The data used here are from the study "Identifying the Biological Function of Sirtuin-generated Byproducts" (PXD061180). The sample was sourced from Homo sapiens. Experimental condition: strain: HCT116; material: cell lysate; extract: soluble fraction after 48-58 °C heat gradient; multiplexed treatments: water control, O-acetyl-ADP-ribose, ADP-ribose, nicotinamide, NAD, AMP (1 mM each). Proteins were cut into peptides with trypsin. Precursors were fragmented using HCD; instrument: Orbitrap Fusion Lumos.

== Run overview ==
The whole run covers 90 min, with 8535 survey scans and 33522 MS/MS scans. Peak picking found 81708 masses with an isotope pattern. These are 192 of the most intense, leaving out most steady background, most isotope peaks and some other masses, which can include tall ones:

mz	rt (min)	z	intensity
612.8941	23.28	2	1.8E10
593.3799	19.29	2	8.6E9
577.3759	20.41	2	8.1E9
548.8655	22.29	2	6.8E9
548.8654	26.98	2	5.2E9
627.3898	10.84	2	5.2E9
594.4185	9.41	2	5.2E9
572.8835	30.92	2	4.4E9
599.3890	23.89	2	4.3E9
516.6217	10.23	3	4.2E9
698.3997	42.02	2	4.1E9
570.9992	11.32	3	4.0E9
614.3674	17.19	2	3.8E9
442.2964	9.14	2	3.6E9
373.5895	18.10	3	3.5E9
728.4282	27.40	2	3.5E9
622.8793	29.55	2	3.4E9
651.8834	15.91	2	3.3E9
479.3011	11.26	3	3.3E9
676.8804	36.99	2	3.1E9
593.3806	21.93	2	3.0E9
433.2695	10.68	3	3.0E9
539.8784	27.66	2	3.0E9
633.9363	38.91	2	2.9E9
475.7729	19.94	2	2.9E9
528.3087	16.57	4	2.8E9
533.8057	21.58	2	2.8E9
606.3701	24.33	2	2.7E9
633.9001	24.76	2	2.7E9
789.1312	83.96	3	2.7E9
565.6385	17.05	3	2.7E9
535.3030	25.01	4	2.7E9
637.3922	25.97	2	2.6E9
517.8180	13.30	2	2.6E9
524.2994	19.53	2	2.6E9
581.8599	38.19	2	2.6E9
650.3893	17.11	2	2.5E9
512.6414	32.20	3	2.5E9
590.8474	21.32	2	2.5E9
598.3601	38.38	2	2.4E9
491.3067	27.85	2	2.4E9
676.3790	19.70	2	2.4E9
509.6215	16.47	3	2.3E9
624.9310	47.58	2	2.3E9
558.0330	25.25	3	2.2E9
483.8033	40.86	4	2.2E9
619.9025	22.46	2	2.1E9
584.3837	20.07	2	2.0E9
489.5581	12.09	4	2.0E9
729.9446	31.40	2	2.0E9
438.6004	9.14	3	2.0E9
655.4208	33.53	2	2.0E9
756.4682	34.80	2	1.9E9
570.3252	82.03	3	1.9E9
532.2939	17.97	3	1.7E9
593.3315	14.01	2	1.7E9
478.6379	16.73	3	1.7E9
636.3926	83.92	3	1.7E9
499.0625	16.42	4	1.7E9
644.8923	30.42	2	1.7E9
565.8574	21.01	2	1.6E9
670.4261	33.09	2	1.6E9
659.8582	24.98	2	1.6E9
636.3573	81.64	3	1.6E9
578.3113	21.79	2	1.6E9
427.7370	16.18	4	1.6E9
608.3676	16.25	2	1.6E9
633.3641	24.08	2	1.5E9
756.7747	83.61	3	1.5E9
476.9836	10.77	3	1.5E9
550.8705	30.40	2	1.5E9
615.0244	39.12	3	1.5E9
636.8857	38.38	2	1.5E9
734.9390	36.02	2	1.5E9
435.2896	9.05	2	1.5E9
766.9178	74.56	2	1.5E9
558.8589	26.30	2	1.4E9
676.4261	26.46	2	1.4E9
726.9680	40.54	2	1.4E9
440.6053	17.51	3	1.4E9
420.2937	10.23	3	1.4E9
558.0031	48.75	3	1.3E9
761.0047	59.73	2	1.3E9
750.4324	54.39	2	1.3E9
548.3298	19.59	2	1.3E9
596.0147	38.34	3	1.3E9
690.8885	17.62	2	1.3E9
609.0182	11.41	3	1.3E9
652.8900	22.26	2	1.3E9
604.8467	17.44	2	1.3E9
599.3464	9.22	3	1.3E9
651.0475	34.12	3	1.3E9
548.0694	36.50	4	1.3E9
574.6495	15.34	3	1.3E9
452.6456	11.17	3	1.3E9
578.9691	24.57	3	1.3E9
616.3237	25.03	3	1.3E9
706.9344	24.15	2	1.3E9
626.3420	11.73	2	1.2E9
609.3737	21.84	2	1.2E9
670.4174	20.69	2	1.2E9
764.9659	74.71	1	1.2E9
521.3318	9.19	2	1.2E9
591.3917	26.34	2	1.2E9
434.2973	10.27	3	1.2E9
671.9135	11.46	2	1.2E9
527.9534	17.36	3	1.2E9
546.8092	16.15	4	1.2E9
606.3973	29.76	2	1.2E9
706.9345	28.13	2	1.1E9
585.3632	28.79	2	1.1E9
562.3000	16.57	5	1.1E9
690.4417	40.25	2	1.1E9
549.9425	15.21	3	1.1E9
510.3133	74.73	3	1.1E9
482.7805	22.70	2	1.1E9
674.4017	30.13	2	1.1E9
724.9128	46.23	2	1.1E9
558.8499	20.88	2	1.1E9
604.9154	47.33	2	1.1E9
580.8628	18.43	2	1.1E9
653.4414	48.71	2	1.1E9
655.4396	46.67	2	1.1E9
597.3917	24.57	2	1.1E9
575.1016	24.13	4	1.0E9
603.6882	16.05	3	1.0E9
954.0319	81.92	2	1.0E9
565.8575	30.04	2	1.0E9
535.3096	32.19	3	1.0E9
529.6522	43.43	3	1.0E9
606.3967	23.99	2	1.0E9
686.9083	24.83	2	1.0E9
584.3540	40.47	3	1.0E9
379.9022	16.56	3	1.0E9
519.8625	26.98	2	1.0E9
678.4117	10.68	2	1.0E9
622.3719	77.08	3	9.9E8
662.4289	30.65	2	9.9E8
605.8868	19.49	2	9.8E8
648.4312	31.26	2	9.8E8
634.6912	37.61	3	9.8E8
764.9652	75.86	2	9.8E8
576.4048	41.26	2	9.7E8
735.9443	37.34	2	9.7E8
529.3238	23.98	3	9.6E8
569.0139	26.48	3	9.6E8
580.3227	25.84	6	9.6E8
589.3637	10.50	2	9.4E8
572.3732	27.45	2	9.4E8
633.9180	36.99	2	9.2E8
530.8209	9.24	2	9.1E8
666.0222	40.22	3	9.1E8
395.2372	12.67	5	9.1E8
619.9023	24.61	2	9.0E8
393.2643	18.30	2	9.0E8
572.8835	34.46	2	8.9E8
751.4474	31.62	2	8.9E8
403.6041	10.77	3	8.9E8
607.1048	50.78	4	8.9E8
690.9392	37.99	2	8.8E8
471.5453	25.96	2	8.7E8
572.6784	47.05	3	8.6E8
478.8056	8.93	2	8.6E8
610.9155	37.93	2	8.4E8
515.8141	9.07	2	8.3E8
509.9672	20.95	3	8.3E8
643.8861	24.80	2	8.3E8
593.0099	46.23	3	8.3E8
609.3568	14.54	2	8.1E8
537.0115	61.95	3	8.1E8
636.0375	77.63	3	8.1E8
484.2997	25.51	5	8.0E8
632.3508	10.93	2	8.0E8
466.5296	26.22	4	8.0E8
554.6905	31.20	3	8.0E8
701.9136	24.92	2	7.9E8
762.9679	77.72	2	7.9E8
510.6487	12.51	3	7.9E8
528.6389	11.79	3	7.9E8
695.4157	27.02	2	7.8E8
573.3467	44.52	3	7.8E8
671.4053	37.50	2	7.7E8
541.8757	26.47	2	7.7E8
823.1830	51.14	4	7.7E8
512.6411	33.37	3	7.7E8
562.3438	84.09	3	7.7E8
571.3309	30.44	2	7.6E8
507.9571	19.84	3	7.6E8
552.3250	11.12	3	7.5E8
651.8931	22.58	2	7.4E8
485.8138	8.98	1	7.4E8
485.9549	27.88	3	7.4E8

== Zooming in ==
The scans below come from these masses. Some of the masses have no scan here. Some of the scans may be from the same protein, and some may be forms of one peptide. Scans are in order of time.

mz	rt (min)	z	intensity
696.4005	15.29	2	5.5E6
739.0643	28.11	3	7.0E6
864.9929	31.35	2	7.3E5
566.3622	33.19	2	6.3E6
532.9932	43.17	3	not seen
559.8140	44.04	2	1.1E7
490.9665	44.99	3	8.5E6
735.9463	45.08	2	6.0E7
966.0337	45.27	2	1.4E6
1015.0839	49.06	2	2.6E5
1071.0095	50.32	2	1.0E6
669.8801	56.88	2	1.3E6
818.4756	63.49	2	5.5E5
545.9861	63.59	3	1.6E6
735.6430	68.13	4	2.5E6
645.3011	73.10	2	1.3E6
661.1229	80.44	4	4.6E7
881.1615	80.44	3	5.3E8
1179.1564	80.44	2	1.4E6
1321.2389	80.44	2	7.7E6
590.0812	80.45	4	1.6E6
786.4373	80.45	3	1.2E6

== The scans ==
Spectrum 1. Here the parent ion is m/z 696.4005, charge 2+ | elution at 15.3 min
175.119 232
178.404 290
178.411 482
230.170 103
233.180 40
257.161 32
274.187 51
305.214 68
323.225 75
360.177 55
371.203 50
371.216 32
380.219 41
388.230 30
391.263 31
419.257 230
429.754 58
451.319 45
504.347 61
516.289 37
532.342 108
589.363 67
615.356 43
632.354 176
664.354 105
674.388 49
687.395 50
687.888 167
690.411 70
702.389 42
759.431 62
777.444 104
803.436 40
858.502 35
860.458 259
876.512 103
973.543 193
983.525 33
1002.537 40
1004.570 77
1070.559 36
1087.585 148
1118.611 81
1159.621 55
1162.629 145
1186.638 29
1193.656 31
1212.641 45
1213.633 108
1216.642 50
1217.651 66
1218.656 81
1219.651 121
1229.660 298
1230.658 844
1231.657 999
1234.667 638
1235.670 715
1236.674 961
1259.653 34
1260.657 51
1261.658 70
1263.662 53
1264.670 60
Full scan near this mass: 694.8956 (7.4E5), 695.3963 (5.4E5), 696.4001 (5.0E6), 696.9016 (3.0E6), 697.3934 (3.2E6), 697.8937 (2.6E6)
Suggested sequence: (+304.21)-NIGTSVQNVR
Probability: 0.99
Protein: DCC-interacting protein 13-alpha (APPL1, Q9UKG1)
Peaks accounted for: 175.119 -> y1; 257.161 -> y2-NH3; 274.187 -> y2; 305.214 -> intact tag; 371.203 -> y3-NH3; 388.230 -> y3; 391.263 -> a1; 419.257 -> b1; 504.347 -> a2; 516.289 -> y4; 532.342 -> b2; 589.363 -> b3; 615.356 -> y5; 687.395 -> precursor-H2O++; 687.888 -> precursor-NH3++; 690.411 -> b4; 702.389 -> y6; 759.431 -> b5-H2O; 777.444 -> b5; 803.436 -> y7; 858.502 -> b6-H2O; 860.458 -> y8; 876.512 -> b6; 973.543 -> y9; 1004.570 -> b7; 1118.611 -> b8

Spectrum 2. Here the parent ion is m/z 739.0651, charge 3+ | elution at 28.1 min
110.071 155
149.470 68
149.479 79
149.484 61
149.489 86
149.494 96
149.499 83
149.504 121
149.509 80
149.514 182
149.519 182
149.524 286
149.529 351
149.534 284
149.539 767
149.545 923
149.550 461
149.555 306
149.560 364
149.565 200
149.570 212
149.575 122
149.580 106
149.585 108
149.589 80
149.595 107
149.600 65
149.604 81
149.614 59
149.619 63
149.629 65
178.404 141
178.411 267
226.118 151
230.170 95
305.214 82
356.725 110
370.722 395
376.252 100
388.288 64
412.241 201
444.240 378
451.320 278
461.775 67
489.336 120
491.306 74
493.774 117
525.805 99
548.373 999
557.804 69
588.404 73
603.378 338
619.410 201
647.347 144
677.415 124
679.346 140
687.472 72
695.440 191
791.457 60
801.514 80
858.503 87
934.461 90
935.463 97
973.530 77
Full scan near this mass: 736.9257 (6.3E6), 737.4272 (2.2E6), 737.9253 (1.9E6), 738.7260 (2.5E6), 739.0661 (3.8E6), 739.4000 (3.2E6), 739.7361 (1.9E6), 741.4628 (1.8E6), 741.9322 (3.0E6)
Suggested sequence: (+304.21)-ALNHM(+15.99)VQQDYFPK(+304.21)
Probability: 0.99
Protein: Ran GTPase-activating protein 1 (RANGAP1, P46060)
Peaks accounted for: 110.071 -> imm. H; 305.214 -> intact tag; 370.722 -> b4++; 376.252 -> b1; 444.240 -> b5++; 451.320 -> y1; 489.336 -> b2; 493.774 -> b6++; 548.373 -> y2; 557.804 -> b7++; 603.378 -> b3; 679.346 -> b9++; 695.440 -> y3; 858.503 -> y4; 973.530 -> y5

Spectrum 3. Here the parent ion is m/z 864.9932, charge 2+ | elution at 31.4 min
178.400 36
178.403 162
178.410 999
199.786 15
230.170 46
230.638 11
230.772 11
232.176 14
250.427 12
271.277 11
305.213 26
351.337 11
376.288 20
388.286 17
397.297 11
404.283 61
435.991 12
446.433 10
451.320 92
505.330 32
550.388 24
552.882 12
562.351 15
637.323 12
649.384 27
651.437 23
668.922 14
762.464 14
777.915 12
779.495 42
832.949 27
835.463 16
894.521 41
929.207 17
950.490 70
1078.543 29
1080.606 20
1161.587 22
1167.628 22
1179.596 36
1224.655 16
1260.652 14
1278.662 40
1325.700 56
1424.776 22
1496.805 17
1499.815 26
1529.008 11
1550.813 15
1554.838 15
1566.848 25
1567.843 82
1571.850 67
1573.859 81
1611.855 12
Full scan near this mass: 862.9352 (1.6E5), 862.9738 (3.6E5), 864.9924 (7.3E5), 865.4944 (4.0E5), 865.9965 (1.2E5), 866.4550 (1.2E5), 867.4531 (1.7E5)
Suggested sequence: (+304.21)-VTGSWDQTVK(+304.21)
Probability: 0.99
Protein: Mitotic checkpoint protein BUB3 (BUB3, O43684)
Peaks accounted for: 305.213 -> intact tag; 376.288 -> a1; 404.283 -> b1; 451.320 -> y1; 505.330 -> b2; 550.388 -> y2; 562.351 -> b3; 649.384 -> b4; 651.437 -> y3; 762.464 -> y4-NH3; 779.495 -> y4; 835.463 -> b5; 894.521 -> y5; 950.490 -> b6; 1078.543 -> b7; 1080.606 -> y6; 1161.587 -> b8-H2O; 1167.628 -> y7; 1179.596 -> b8; 1224.655 -> y8; 1260.652 -> b9-H2O; 1278.662 -> b9; 1325.700 -> y9

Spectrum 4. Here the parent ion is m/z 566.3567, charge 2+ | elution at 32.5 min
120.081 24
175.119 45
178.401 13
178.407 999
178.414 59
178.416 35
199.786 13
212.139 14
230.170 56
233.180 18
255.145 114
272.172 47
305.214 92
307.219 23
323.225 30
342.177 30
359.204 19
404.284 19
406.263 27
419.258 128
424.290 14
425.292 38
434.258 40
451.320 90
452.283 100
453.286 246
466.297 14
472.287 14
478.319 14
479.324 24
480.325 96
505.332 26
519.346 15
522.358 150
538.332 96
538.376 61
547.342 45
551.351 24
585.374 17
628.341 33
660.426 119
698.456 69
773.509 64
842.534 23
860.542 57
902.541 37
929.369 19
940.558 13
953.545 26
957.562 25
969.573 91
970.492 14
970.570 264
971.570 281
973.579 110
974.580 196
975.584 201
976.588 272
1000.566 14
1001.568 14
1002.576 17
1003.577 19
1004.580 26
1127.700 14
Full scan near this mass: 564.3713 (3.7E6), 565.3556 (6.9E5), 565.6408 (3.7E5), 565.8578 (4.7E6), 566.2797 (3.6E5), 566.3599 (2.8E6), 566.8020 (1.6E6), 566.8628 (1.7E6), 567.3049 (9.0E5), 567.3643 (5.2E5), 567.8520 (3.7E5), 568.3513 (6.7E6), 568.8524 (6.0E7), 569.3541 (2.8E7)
Suggested sequence: (+304.21)-ELILSPR
Probability: 0.99
Protein: Stathmin (STMN1, P16949)
Peaks accounted for: 175.119 -> y1; 255.145 -> y2-NH3; 272.172 -> y2; 305.214 -> intact tag; 342.177 -> y3-NH3; 359.204 -> y3; 406.263 -> a1; 434.258 -> b1; 472.287 -> y4; 519.346 -> a2; 547.342 -> b2; 585.374 -> y5; 660.426 -> b3; 698.456 -> y6; 773.509 -> b4; 842.534 -> b5-H2O; 860.542 -> b5

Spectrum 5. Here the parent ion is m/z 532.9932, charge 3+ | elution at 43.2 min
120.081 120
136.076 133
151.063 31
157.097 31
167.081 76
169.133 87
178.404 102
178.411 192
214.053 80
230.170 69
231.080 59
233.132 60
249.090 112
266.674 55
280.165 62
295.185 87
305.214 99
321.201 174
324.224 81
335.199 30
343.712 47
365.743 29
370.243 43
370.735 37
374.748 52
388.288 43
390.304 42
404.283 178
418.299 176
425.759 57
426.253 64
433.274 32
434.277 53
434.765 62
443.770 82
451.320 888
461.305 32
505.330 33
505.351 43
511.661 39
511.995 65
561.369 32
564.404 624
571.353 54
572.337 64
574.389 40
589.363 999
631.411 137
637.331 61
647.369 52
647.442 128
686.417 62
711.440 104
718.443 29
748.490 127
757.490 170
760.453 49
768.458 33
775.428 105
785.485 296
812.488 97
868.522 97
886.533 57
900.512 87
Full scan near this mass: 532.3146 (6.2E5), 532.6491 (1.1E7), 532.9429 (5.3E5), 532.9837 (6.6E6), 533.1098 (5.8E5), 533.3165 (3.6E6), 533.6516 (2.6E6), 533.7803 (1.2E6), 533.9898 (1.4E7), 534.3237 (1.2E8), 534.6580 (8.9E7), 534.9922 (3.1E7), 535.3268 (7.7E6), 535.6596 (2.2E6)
Suggested sequence: (+304.21)-LNGPVTM(+15.99)LK(+304.21)
Probability: 0.99
Protein: Polypeptide N-acetylgalactosaminyltransferase 1 (GALNT1, Q10472)
Peaks accounted for: 231.080 -> int(TM(+15.99)-H2O); 249.090 -> int(TM(+15.99)); 305.214 -> intact tag; 390.304 -> a1; 418.299 -> b1; 451.320 -> y1; 511.661 -> precursor-CH4SO+++; 511.995 -> precursor-CH4SO+++ M+1; 561.369 -> a3; 564.404 -> y2; 571.353 -> b3-H2O; 572.337 -> b3-NH3; 589.363 -> b3; 647.442 -> y3-CH4SO; 686.417 -> b4; 711.440 -> y3; 748.490 -> y4-CH4SO; 757.490 -> a5; 768.458 -> b5-NH3; 785.485 -> b5; 812.488 -> y4; 868.522 -> b6-H2O; 886.533 -> b6

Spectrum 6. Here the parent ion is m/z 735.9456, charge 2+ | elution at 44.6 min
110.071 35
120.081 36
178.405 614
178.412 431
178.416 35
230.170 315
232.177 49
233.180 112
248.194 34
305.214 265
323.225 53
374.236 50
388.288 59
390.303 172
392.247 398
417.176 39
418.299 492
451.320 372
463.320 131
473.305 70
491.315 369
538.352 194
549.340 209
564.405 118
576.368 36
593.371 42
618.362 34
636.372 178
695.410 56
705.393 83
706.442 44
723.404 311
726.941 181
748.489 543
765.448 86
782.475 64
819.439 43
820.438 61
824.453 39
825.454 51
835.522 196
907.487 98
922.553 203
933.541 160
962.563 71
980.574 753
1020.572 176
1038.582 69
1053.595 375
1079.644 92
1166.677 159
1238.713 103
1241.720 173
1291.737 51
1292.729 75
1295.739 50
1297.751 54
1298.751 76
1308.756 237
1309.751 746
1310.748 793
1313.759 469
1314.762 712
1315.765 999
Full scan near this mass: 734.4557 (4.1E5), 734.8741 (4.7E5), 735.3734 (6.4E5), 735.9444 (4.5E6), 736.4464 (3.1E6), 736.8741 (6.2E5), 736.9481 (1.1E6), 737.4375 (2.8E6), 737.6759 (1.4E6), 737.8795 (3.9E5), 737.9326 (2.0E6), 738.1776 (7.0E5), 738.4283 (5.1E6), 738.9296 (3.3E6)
Suggested sequence: (+304.21)-IMSSPLSK(+304.21)
Probability: 0.99
Protein: Ribosomal protein uL24-like (RPL26L1, Q9UNX3) (or a close relative)
Peaks accounted for: 305.214 -> intact tag; 390.303 -> a1; 418.299 -> b1; 451.320 -> y1; 538.352 -> y2; 549.340 -> b2; 618.362 -> b3-H2O; 636.372 -> b3; 695.410 -> a4; 705.393 -> b4-H2O; 723.404 -> b4; 726.941 -> precursor-H2O++; 748.489 -> y4; 835.522 -> y5; 922.553 -> y6; 933.541 -> b6; 1020.572 -> b7; 1053.595 -> y7

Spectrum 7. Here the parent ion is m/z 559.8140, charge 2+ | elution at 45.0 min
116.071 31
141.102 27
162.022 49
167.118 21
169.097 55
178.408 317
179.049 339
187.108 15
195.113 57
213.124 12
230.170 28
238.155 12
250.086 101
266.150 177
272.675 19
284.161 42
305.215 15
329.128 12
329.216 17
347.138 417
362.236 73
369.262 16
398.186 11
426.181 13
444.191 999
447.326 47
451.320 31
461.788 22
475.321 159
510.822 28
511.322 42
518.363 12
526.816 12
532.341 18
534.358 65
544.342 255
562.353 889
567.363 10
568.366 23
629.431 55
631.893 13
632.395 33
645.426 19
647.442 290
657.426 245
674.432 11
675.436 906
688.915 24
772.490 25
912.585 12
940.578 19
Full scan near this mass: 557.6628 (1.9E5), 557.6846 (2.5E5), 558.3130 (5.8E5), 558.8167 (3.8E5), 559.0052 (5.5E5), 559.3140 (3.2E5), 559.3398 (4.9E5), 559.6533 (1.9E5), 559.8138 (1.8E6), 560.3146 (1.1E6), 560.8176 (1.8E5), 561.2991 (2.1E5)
Suggested sequence: (+304.21)-GLSLPPAC(+57.02)
Probability: 0.99
Protein: Creatine kinase S-type, mitochondrial (CKMT2, P17540) (or a close relative)
Peaks accounted for: 141.102 -> int(PA-CO); 167.118 -> int(PP-CO); 169.097 -> int(PA); 179.049 -> y1; 195.113 -> int(PP); 250.086 -> y2; 266.150 -> int(PPA); 305.215 -> intact tag; 329.128 -> y3-H2O; 347.138 -> y3; 362.236 -> b1; 426.181 -> y4-H2O; 444.191 -> y4; 447.326 -> a2; 475.321 -> b2; 534.358 -> a3; 544.342 -> b3-H2O; 562.353 -> b3; 647.442 -> a4; 657.426 -> b4-H2O; 675.436 -> b4; 772.490 -> b5; 912.585 -> a7; 940.578 -> b7

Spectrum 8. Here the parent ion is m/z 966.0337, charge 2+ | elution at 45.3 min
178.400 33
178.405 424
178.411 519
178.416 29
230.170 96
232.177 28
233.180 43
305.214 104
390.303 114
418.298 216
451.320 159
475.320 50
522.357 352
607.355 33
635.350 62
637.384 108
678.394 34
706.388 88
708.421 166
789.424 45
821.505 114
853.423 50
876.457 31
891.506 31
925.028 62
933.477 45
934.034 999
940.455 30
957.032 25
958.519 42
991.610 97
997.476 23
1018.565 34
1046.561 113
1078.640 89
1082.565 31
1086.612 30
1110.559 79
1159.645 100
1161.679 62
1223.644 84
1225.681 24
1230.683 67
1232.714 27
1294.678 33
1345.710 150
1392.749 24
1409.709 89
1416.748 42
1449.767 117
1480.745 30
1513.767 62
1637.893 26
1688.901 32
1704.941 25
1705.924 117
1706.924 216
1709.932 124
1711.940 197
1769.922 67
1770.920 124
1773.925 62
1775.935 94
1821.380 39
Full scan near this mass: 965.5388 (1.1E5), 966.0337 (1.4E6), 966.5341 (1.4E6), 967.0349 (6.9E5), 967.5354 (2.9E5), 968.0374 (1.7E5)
Suggested sequence: (+304.21)-IGC(+57.02)AM(+15.99)SGLIADAK(+304.21)
Probability: 0.99
Protein: Proteasome subunit alpha type-5 (PSMA5, P28066)
Peaks accounted for: 305.214 -> intact tag; 390.303 -> a1; 418.298 -> b1; 451.320 -> y1; 475.320 -> b2; 522.357 -> y2; 607.355 -> a3; 635.350 -> b3; 637.384 -> y3; 678.394 -> a4; 706.388 -> b4; 708.421 -> y4; 789.424 -> b5-CH4SO; 821.505 -> y5; 853.423 -> b5; 876.457 -> b6-CH4SO; 933.477 -> b7-CH4SO; 934.034 -> precursor-CH4SO++; 940.455 -> b6; 957.032 -> precursor-H2O++; 991.610 -> y7; 997.476 -> b7; 1046.561 -> b8-CH4SO; 1078.640 -> y8; 1082.565 -> a8; 1110.559 -> b8; 1159.645 -> b9-CH4SO; 1161.679 -> y9-CH4SO; 1223.644 -> b9; 1225.681 -> y9; 1230.683 -> b10-CH4SO; 1232.714 -> y10-CH4SO; 1294.678 -> b10; 1345.710 -> b11-CH4SO; 1392.749 -> y11-CH4SO; 1409.709 -> b11; 1416.748 -> b12-CH4SO; 1449.767 -> y12-CH4SO; 1480.745 -> b12; 1513.767 -> y12

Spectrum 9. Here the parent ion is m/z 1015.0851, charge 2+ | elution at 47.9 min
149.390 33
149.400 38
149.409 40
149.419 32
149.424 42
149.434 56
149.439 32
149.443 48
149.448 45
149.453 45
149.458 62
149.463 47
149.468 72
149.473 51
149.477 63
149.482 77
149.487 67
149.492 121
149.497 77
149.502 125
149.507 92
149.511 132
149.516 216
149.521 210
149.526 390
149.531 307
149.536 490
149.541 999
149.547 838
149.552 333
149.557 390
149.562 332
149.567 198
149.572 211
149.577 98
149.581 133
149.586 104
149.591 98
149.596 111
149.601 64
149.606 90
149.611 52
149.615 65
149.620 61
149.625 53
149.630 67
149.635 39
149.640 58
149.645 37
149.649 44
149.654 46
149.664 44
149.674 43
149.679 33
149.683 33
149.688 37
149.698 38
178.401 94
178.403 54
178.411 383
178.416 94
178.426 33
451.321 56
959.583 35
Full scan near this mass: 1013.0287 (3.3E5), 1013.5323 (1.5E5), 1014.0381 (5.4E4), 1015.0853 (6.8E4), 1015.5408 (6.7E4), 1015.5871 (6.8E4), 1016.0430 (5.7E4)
Suggested sequence: not identified

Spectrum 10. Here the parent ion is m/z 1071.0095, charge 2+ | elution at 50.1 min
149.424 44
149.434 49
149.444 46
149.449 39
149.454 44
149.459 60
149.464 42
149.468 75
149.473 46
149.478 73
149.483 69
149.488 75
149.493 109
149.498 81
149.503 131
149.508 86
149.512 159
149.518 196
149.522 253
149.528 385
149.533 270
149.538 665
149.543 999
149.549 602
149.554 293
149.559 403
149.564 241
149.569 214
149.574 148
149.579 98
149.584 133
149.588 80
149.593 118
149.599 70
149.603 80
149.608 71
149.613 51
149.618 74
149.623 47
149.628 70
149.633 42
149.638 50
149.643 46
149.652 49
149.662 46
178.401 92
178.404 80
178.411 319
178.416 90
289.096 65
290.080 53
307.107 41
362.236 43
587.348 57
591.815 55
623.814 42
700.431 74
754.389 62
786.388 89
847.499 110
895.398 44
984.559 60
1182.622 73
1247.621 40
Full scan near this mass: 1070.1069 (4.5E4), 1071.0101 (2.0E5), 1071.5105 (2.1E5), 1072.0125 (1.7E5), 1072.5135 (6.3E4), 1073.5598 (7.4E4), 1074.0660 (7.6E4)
Suggested sequence: (+304.21)-GPQLFHM(+15.99)DPSGTFVQC(+57.02)
Probability: 0.75
Protein: Proteasome subunit alpha type-5 (PSMA5, P28066), if the peptide is right
Peaks accounted for: 289.096 -> y2-H2O; 290.080 -> y2-NH3; 307.107 -> y2; 362.236 -> b1; 587.348 -> b3; 623.814 -> b8++; 700.431 -> b4; 847.499 -> b5; 895.398 -> y8; 984.559 -> b6; 1182.622 -> b8-CH4SO

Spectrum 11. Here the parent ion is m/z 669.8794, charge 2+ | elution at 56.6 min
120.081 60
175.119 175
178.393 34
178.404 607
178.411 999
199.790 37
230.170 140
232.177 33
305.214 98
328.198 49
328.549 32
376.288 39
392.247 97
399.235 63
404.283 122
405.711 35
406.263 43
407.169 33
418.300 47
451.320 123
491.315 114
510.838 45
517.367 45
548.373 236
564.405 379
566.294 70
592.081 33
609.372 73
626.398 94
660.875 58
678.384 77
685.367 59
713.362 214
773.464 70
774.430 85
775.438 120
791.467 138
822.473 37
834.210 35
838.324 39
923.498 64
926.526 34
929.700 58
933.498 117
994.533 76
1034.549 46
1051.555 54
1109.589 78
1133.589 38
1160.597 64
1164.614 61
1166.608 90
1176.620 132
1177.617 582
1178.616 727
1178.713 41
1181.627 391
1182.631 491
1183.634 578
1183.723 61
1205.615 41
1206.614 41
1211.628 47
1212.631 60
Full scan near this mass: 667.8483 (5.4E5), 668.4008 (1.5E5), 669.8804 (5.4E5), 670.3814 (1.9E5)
Suggested sequence: (+304.21)-TC(+57.02)FPLAGLR
Probability: 0.99
Protein: Rho guanine nucleotide exchange factor 17 (ARHGEF17, Q96PE2)
Peaks accounted for: 120.081 -> imm. F; 175.119 -> y1; 305.214 -> intact tag; 328.198 -> y3-NH3; 399.235 -> y4-NH3; 406.263 -> b1; 566.294 -> b2; 609.372 -> y6-NH3; 626.398 -> y6; 660.875 -> precursor-H2O++; 685.367 -> a3; 713.362 -> b3; 773.464 -> y7; 923.498 -> b5; 933.498 -> y8; 994.533 -> b6; 1051.555 -> b7

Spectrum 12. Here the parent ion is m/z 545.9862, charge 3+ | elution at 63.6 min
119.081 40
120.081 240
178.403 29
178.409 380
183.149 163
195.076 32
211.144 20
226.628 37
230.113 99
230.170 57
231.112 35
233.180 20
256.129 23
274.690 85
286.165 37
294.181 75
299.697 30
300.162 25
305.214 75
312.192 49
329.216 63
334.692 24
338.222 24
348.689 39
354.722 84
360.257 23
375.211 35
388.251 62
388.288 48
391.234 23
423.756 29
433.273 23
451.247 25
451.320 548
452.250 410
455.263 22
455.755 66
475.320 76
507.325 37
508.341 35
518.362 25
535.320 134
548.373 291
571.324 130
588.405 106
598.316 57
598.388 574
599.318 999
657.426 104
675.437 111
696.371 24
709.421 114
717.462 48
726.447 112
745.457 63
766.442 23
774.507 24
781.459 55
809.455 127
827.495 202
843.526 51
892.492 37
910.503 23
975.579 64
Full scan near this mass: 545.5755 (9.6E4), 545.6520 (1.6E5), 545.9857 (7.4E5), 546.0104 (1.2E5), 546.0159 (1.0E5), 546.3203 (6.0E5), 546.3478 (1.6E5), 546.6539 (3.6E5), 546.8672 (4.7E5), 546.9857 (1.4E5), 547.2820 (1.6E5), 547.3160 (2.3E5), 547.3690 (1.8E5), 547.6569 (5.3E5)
Suggested sequence: (+304.21)-M(+15.99)FPITQFK(+304.21)
Probability: 0.99
Protein: DCC-interacting protein 13-alpha (APPL1, Q9UKG1)
Peaks accounted for: 120.081 -> imm. F; 183.149 -> int(PI-CO); 211.144 -> int(PI); 230.113 -> int(TQ); 294.181 -> int(PIT-H2O); 299.697 -> y2++; 305.214 -> intact tag; 312.192 -> int(PIT); 451.320 -> y1; 452.250 -> b1; 535.320 -> b2-CH4SO; 571.324 -> a2; 598.388 -> y2; 599.318 -> b2; 696.371 -> b3; 709.421 -> y3-NH3; 726.447 -> y3; 745.457 -> b4-CH4SO; 781.459 -> a4; 809.455 -> b4; 827.495 -> y4; 892.492 -> b5-H2O; 910.503 -> b5

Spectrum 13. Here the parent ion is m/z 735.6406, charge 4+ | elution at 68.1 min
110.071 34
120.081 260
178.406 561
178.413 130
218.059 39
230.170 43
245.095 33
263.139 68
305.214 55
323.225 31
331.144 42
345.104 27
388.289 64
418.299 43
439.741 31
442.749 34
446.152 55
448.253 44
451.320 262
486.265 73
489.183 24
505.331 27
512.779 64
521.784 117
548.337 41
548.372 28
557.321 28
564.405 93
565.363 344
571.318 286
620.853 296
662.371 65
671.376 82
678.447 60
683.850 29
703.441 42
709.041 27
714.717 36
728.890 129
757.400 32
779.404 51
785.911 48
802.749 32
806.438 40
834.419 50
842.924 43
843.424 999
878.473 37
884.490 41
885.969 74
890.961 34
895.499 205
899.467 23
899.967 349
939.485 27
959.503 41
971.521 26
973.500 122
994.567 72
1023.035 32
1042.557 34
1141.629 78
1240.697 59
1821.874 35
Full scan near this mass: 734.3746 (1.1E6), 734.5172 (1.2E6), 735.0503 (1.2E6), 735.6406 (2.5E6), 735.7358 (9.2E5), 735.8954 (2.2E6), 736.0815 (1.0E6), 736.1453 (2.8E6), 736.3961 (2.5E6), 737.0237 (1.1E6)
Suggested sequence: (+304.21)-ITGGGGHSAVVTDGGDLFVC(+57.02)GLNK(+304.21)
Probability: 0.90
Protein: Secretion-regulating guanine nucleotide exchange factor (SERGEF, Q9UGK8)
Peaks accounted for: 110.071 -> imm. H; 120.081 -> imm. F; 218.059 -> int(C(+57.02)G); 305.214 -> intact tag; 331.144 -> int(C(+57.02)GL); 345.104 -> int(DGGD); 418.299 -> b1; 439.741 -> y5-NH3++; 442.749 -> b7++; 448.253 -> y5++; 451.320 -> y1; 486.265 -> b8++; 512.779 -> b9-H2O++; 521.784 -> b9++; 548.337 -> y2-NH3; 548.372 -> a3; 565.363 -> y2; 571.318 -> b10++; 620.853 -> b11++; 662.371 -> b12-H2O++; 671.376 -> b12++; 678.447 -> y3; 728.890 -> b13++; 757.400 -> b14++; 785.911 -> b15++; 834.419 -> b16-H2O++; 843.424 -> b16++; 878.473 -> y5-NH3; 884.490 -> b7; 890.961 -> b17-H2O++; 895.499 -> y5; 899.967 -> b17++; 971.521 -> b8; 973.500 -> b18++; 994.567 -> y6; 1023.035 -> b19++; 1042.557 -> b9; 1141.629 -> b10; 1240.697 -> b11

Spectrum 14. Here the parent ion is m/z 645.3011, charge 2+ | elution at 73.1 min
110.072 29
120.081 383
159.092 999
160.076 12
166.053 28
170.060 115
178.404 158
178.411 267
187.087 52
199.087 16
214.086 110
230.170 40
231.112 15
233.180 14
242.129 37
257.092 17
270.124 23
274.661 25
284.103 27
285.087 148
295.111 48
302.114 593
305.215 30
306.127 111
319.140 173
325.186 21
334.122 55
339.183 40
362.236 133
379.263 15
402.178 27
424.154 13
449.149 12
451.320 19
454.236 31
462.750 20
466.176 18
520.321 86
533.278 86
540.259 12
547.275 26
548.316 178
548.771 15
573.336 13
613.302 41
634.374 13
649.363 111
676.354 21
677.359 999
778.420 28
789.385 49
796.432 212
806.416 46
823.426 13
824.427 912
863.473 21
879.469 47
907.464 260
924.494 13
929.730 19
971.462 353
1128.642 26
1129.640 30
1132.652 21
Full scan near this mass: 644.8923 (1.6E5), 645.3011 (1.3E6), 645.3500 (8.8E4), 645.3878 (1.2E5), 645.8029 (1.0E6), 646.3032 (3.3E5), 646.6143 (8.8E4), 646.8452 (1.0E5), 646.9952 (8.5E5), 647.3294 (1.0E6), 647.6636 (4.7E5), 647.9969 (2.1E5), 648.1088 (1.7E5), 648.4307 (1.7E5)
Suggested sequence: (+304.21)-GWEFM(+15.99)WN
Probability: 0.95
Protein: Creatine kinase S-type, mitochondrial (CKMT2, P17540) (or a close relative)
Peaks accounted for: 120.081 -> imm. F; 159.092 -> imm. W; 295.111 -> int(FM(+15.99)); 302.114 -> y2-NH3; 305.215 -> intact tag; 306.127 -> int(M(+15.99)W-CO); 319.140 -> y2; 334.122 -> int(M(+15.99)W); 362.236 -> b1; 402.178 -> y3-CH4SO; 424.154 -> int(EFM(+15.99)); 449.149 -> y3-NH3; 466.176 -> y3; 520.321 -> a2; 548.316 -> b2; 613.302 -> precursor-CH4SO++; 649.363 -> a3; 677.359 -> b3; 796.432 -> a4; 806.416 -> b4-H2O; 824.427 -> b4; 907.464 -> b5-CH4SO; 971.462 -> b5

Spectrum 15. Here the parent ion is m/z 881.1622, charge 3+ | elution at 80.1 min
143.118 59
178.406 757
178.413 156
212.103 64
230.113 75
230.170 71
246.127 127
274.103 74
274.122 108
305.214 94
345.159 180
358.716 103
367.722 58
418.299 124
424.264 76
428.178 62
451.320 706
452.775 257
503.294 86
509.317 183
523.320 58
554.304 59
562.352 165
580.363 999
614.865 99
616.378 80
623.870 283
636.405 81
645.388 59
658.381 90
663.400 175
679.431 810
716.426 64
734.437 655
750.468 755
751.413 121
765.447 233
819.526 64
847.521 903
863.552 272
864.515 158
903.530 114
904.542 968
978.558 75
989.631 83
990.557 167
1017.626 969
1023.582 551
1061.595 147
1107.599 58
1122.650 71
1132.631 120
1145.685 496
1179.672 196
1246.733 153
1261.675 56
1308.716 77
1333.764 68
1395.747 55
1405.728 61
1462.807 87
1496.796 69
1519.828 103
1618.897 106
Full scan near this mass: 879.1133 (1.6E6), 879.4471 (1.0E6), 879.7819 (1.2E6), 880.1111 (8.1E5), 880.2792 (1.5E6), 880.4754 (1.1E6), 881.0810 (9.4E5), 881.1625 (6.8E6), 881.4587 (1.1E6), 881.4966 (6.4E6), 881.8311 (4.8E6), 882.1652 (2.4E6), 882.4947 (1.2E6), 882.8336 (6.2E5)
Suggested sequence: (+304.21)-LGSTAIGIQTSEGVC(+57.02)LAVEK(+304.21)
Probability: 0.99
Protein: Proteasome subunit alpha type-5 (PSMA5, P28066)
Peaks accounted for: 212.103 -> int(QT-H2O); 230.113 -> int(QT); 246.127 -> int(C(+57.02)L-CO); 274.103 -> int(SEG); 274.122 -> int(C(+57.02)L); 305.214 -> intact tag; 345.159 -> int(C(+57.02)LA); 418.299 -> b1; 451.320 -> y1; 503.294 -> y6-H2O++; 562.352 -> b3; 580.363 -> y2; 645.388 -> b4-H2O; 663.400 -> b4; 679.431 -> y3; 716.426 -> b5-H2O; 734.437 -> b5; 750.468 -> y4; 819.526 -> a6; 847.521 -> b6; 863.552 -> y5; 904.542 -> b7; 989.631 -> a8; 1017.626 -> b8; 1023.582 -> y6; 1122.650 -> y7; 1145.685 -> b9; 1179.672 -> y8; 1246.733 -> b10; 1308.716 -> y9; 1333.764 -> b11; 1395.747 -> y10; 1462.807 -> b12; 1496.796 -> y11; 1519.828 -> b13; 1618.897 -> b14

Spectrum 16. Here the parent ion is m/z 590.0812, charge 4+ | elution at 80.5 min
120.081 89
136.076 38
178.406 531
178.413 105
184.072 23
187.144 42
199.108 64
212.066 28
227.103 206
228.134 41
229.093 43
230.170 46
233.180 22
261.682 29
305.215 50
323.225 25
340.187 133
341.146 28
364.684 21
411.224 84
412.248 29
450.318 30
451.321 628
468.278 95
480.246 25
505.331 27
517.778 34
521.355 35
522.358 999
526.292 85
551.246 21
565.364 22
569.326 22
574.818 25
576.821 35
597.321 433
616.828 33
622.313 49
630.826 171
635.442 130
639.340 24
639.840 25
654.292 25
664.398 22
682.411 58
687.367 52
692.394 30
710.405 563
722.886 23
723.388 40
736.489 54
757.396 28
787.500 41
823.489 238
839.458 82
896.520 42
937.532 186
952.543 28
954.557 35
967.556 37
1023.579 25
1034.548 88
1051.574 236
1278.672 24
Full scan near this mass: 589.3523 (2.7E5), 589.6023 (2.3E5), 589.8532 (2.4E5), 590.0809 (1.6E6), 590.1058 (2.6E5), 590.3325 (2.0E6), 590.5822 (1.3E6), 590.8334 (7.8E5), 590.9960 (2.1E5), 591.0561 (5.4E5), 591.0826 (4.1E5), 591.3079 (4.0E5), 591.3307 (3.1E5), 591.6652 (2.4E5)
Suggested sequence: (+304.21)-YEILNNPELAC(+57.02)TLAK(+304.21)
Probability: 0.99
Protein: 14-3-3 protein theta (YWHAQ, P27348)
Peaks accounted for: 136.076 -> imm. Y; 199.108 -> int(PE-CO); 227.103 -> int(PE); 228.134 -> int(LN); 229.093 -> int(NN); 261.682 -> y2++; 305.215 -> intact tag; 340.187 -> int(PEL); 341.146 -> int(NPE); 411.224 -> int(PELA); 451.321 -> y1; 468.278 -> b1; 505.331 -> y2-NH3; 522.358 -> y2; 569.326 -> a2; 597.321 -> b2; 635.442 -> y3; 682.411 -> a3; 692.394 -> b3-H2O; 710.405 -> b3; 736.489 -> y4; 823.489 -> b4; 896.520 -> y5; 937.532 -> b5; 967.556 -> y6; 1023.579 -> a6; 1034.548 -> b6-NH3; 1051.574 -> b6

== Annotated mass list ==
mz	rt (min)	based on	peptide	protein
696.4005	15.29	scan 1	(+304.21)-NIGTSVQNVR	APPL1
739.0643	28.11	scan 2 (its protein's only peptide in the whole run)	(+304.21)-ALNHM(+15.99)VQQDYFPK(+304.21)	RANGAP1 (rests on one peptide)
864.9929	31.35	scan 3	(+304.21)-VTGSWDQTVK(+304.21)	BUB3
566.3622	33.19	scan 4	(+304.21)-ELILSPR	STMN1
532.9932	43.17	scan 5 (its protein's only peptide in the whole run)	(+304.21)-LNGPVTM(+15.99)LK(+304.21)	GALNT1 (rests on one peptide)
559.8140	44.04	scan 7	(+304.21)-GLSLPPAC(+57.02)	CKMT2 (or a close relative)
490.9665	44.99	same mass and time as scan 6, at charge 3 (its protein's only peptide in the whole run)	(+304.21)-IMSSPLSK(+304.21)	RPL26L1 (or a close relative) (rests on one peptide)
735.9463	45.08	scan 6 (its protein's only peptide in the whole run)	(+304.21)-IMSSPLSK(+304.21)	RPL26L1 (or a close relative) (rests on one peptide)
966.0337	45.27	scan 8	(+304.21)-IGC(+57.02)AM(+15.99)SGLIADAK(+304.21)	PSMA5
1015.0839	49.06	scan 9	unlabelled	-
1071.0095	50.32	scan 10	(+304.21)-GPQLFHM(+15.99)DPSGTFVQC(+57.02) (uncertain)	PSMA5, if the peptide is right
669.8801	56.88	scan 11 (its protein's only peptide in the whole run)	(+304.21)-TC(+57.02)FPLAGLR	ARHGEF17 (rests on one peptide)
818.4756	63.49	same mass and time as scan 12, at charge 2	(+304.21)-M(+15.99)FPITQFK(+304.21)	APPL1
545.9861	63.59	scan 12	(+304.21)-M(+15.99)FPITQFK(+304.21)	APPL1
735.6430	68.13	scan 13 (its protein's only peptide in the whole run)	(+304.21)-ITGGGGHSAVVTDGGDLFVC(+57.02)GLNK(+304.21)	SERGEF (rests on one peptide)
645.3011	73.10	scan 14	(+304.21)-GWEFM(+15.99)WN	CKMT2 (or a close relative)
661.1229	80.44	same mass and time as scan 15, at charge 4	(+304.21)-LGSTAIGIQTSEGVC(+57.02)LAVEK(+304.21)	PSMA5
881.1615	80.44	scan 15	(+304.21)-LGSTAIGIQTSEGVC(+57.02)LAVEK(+304.21)	PSMA5
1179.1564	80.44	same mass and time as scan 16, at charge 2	(+304.21)-YEILNNPELAC(+57.02)TLAK(+304.21)	YWHAQ
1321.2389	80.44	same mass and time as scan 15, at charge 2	(+304.21)-LGSTAIGIQTSEGVC(+57.02)LAVEK(+304.21)	PSMA5
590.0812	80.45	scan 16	(+304.21)-YEILNNPELAC(+57.02)TLAK(+304.21)	YWHAQ
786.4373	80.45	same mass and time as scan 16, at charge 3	(+304.21)-YEILNNPELAC(+57.02)TLAK(+304.21)	YWHAQ

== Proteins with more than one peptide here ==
- Scans 1 and 12: 2 peptides of DCC-interacting protein 13-alpha (APPL1, Q9UKG1). These scans cover residues 112-119 and 228-237 of its 709 residues.
- Scans 7 and 14: 2 peptides of Creatine kinase S-type, mitochondrial (CKMT2, P17540). These scans cover residues 173-180 and 302-308 of its 419 residues. Each could also come from a close relative.
- Scans 8 and 15: 2 peptides of Proteasome subunit alpha type-5 (PSMA5, P28066). These scans cover residues 33-52 and 74-86 of its 241 residues. Scan 10 may belong here too.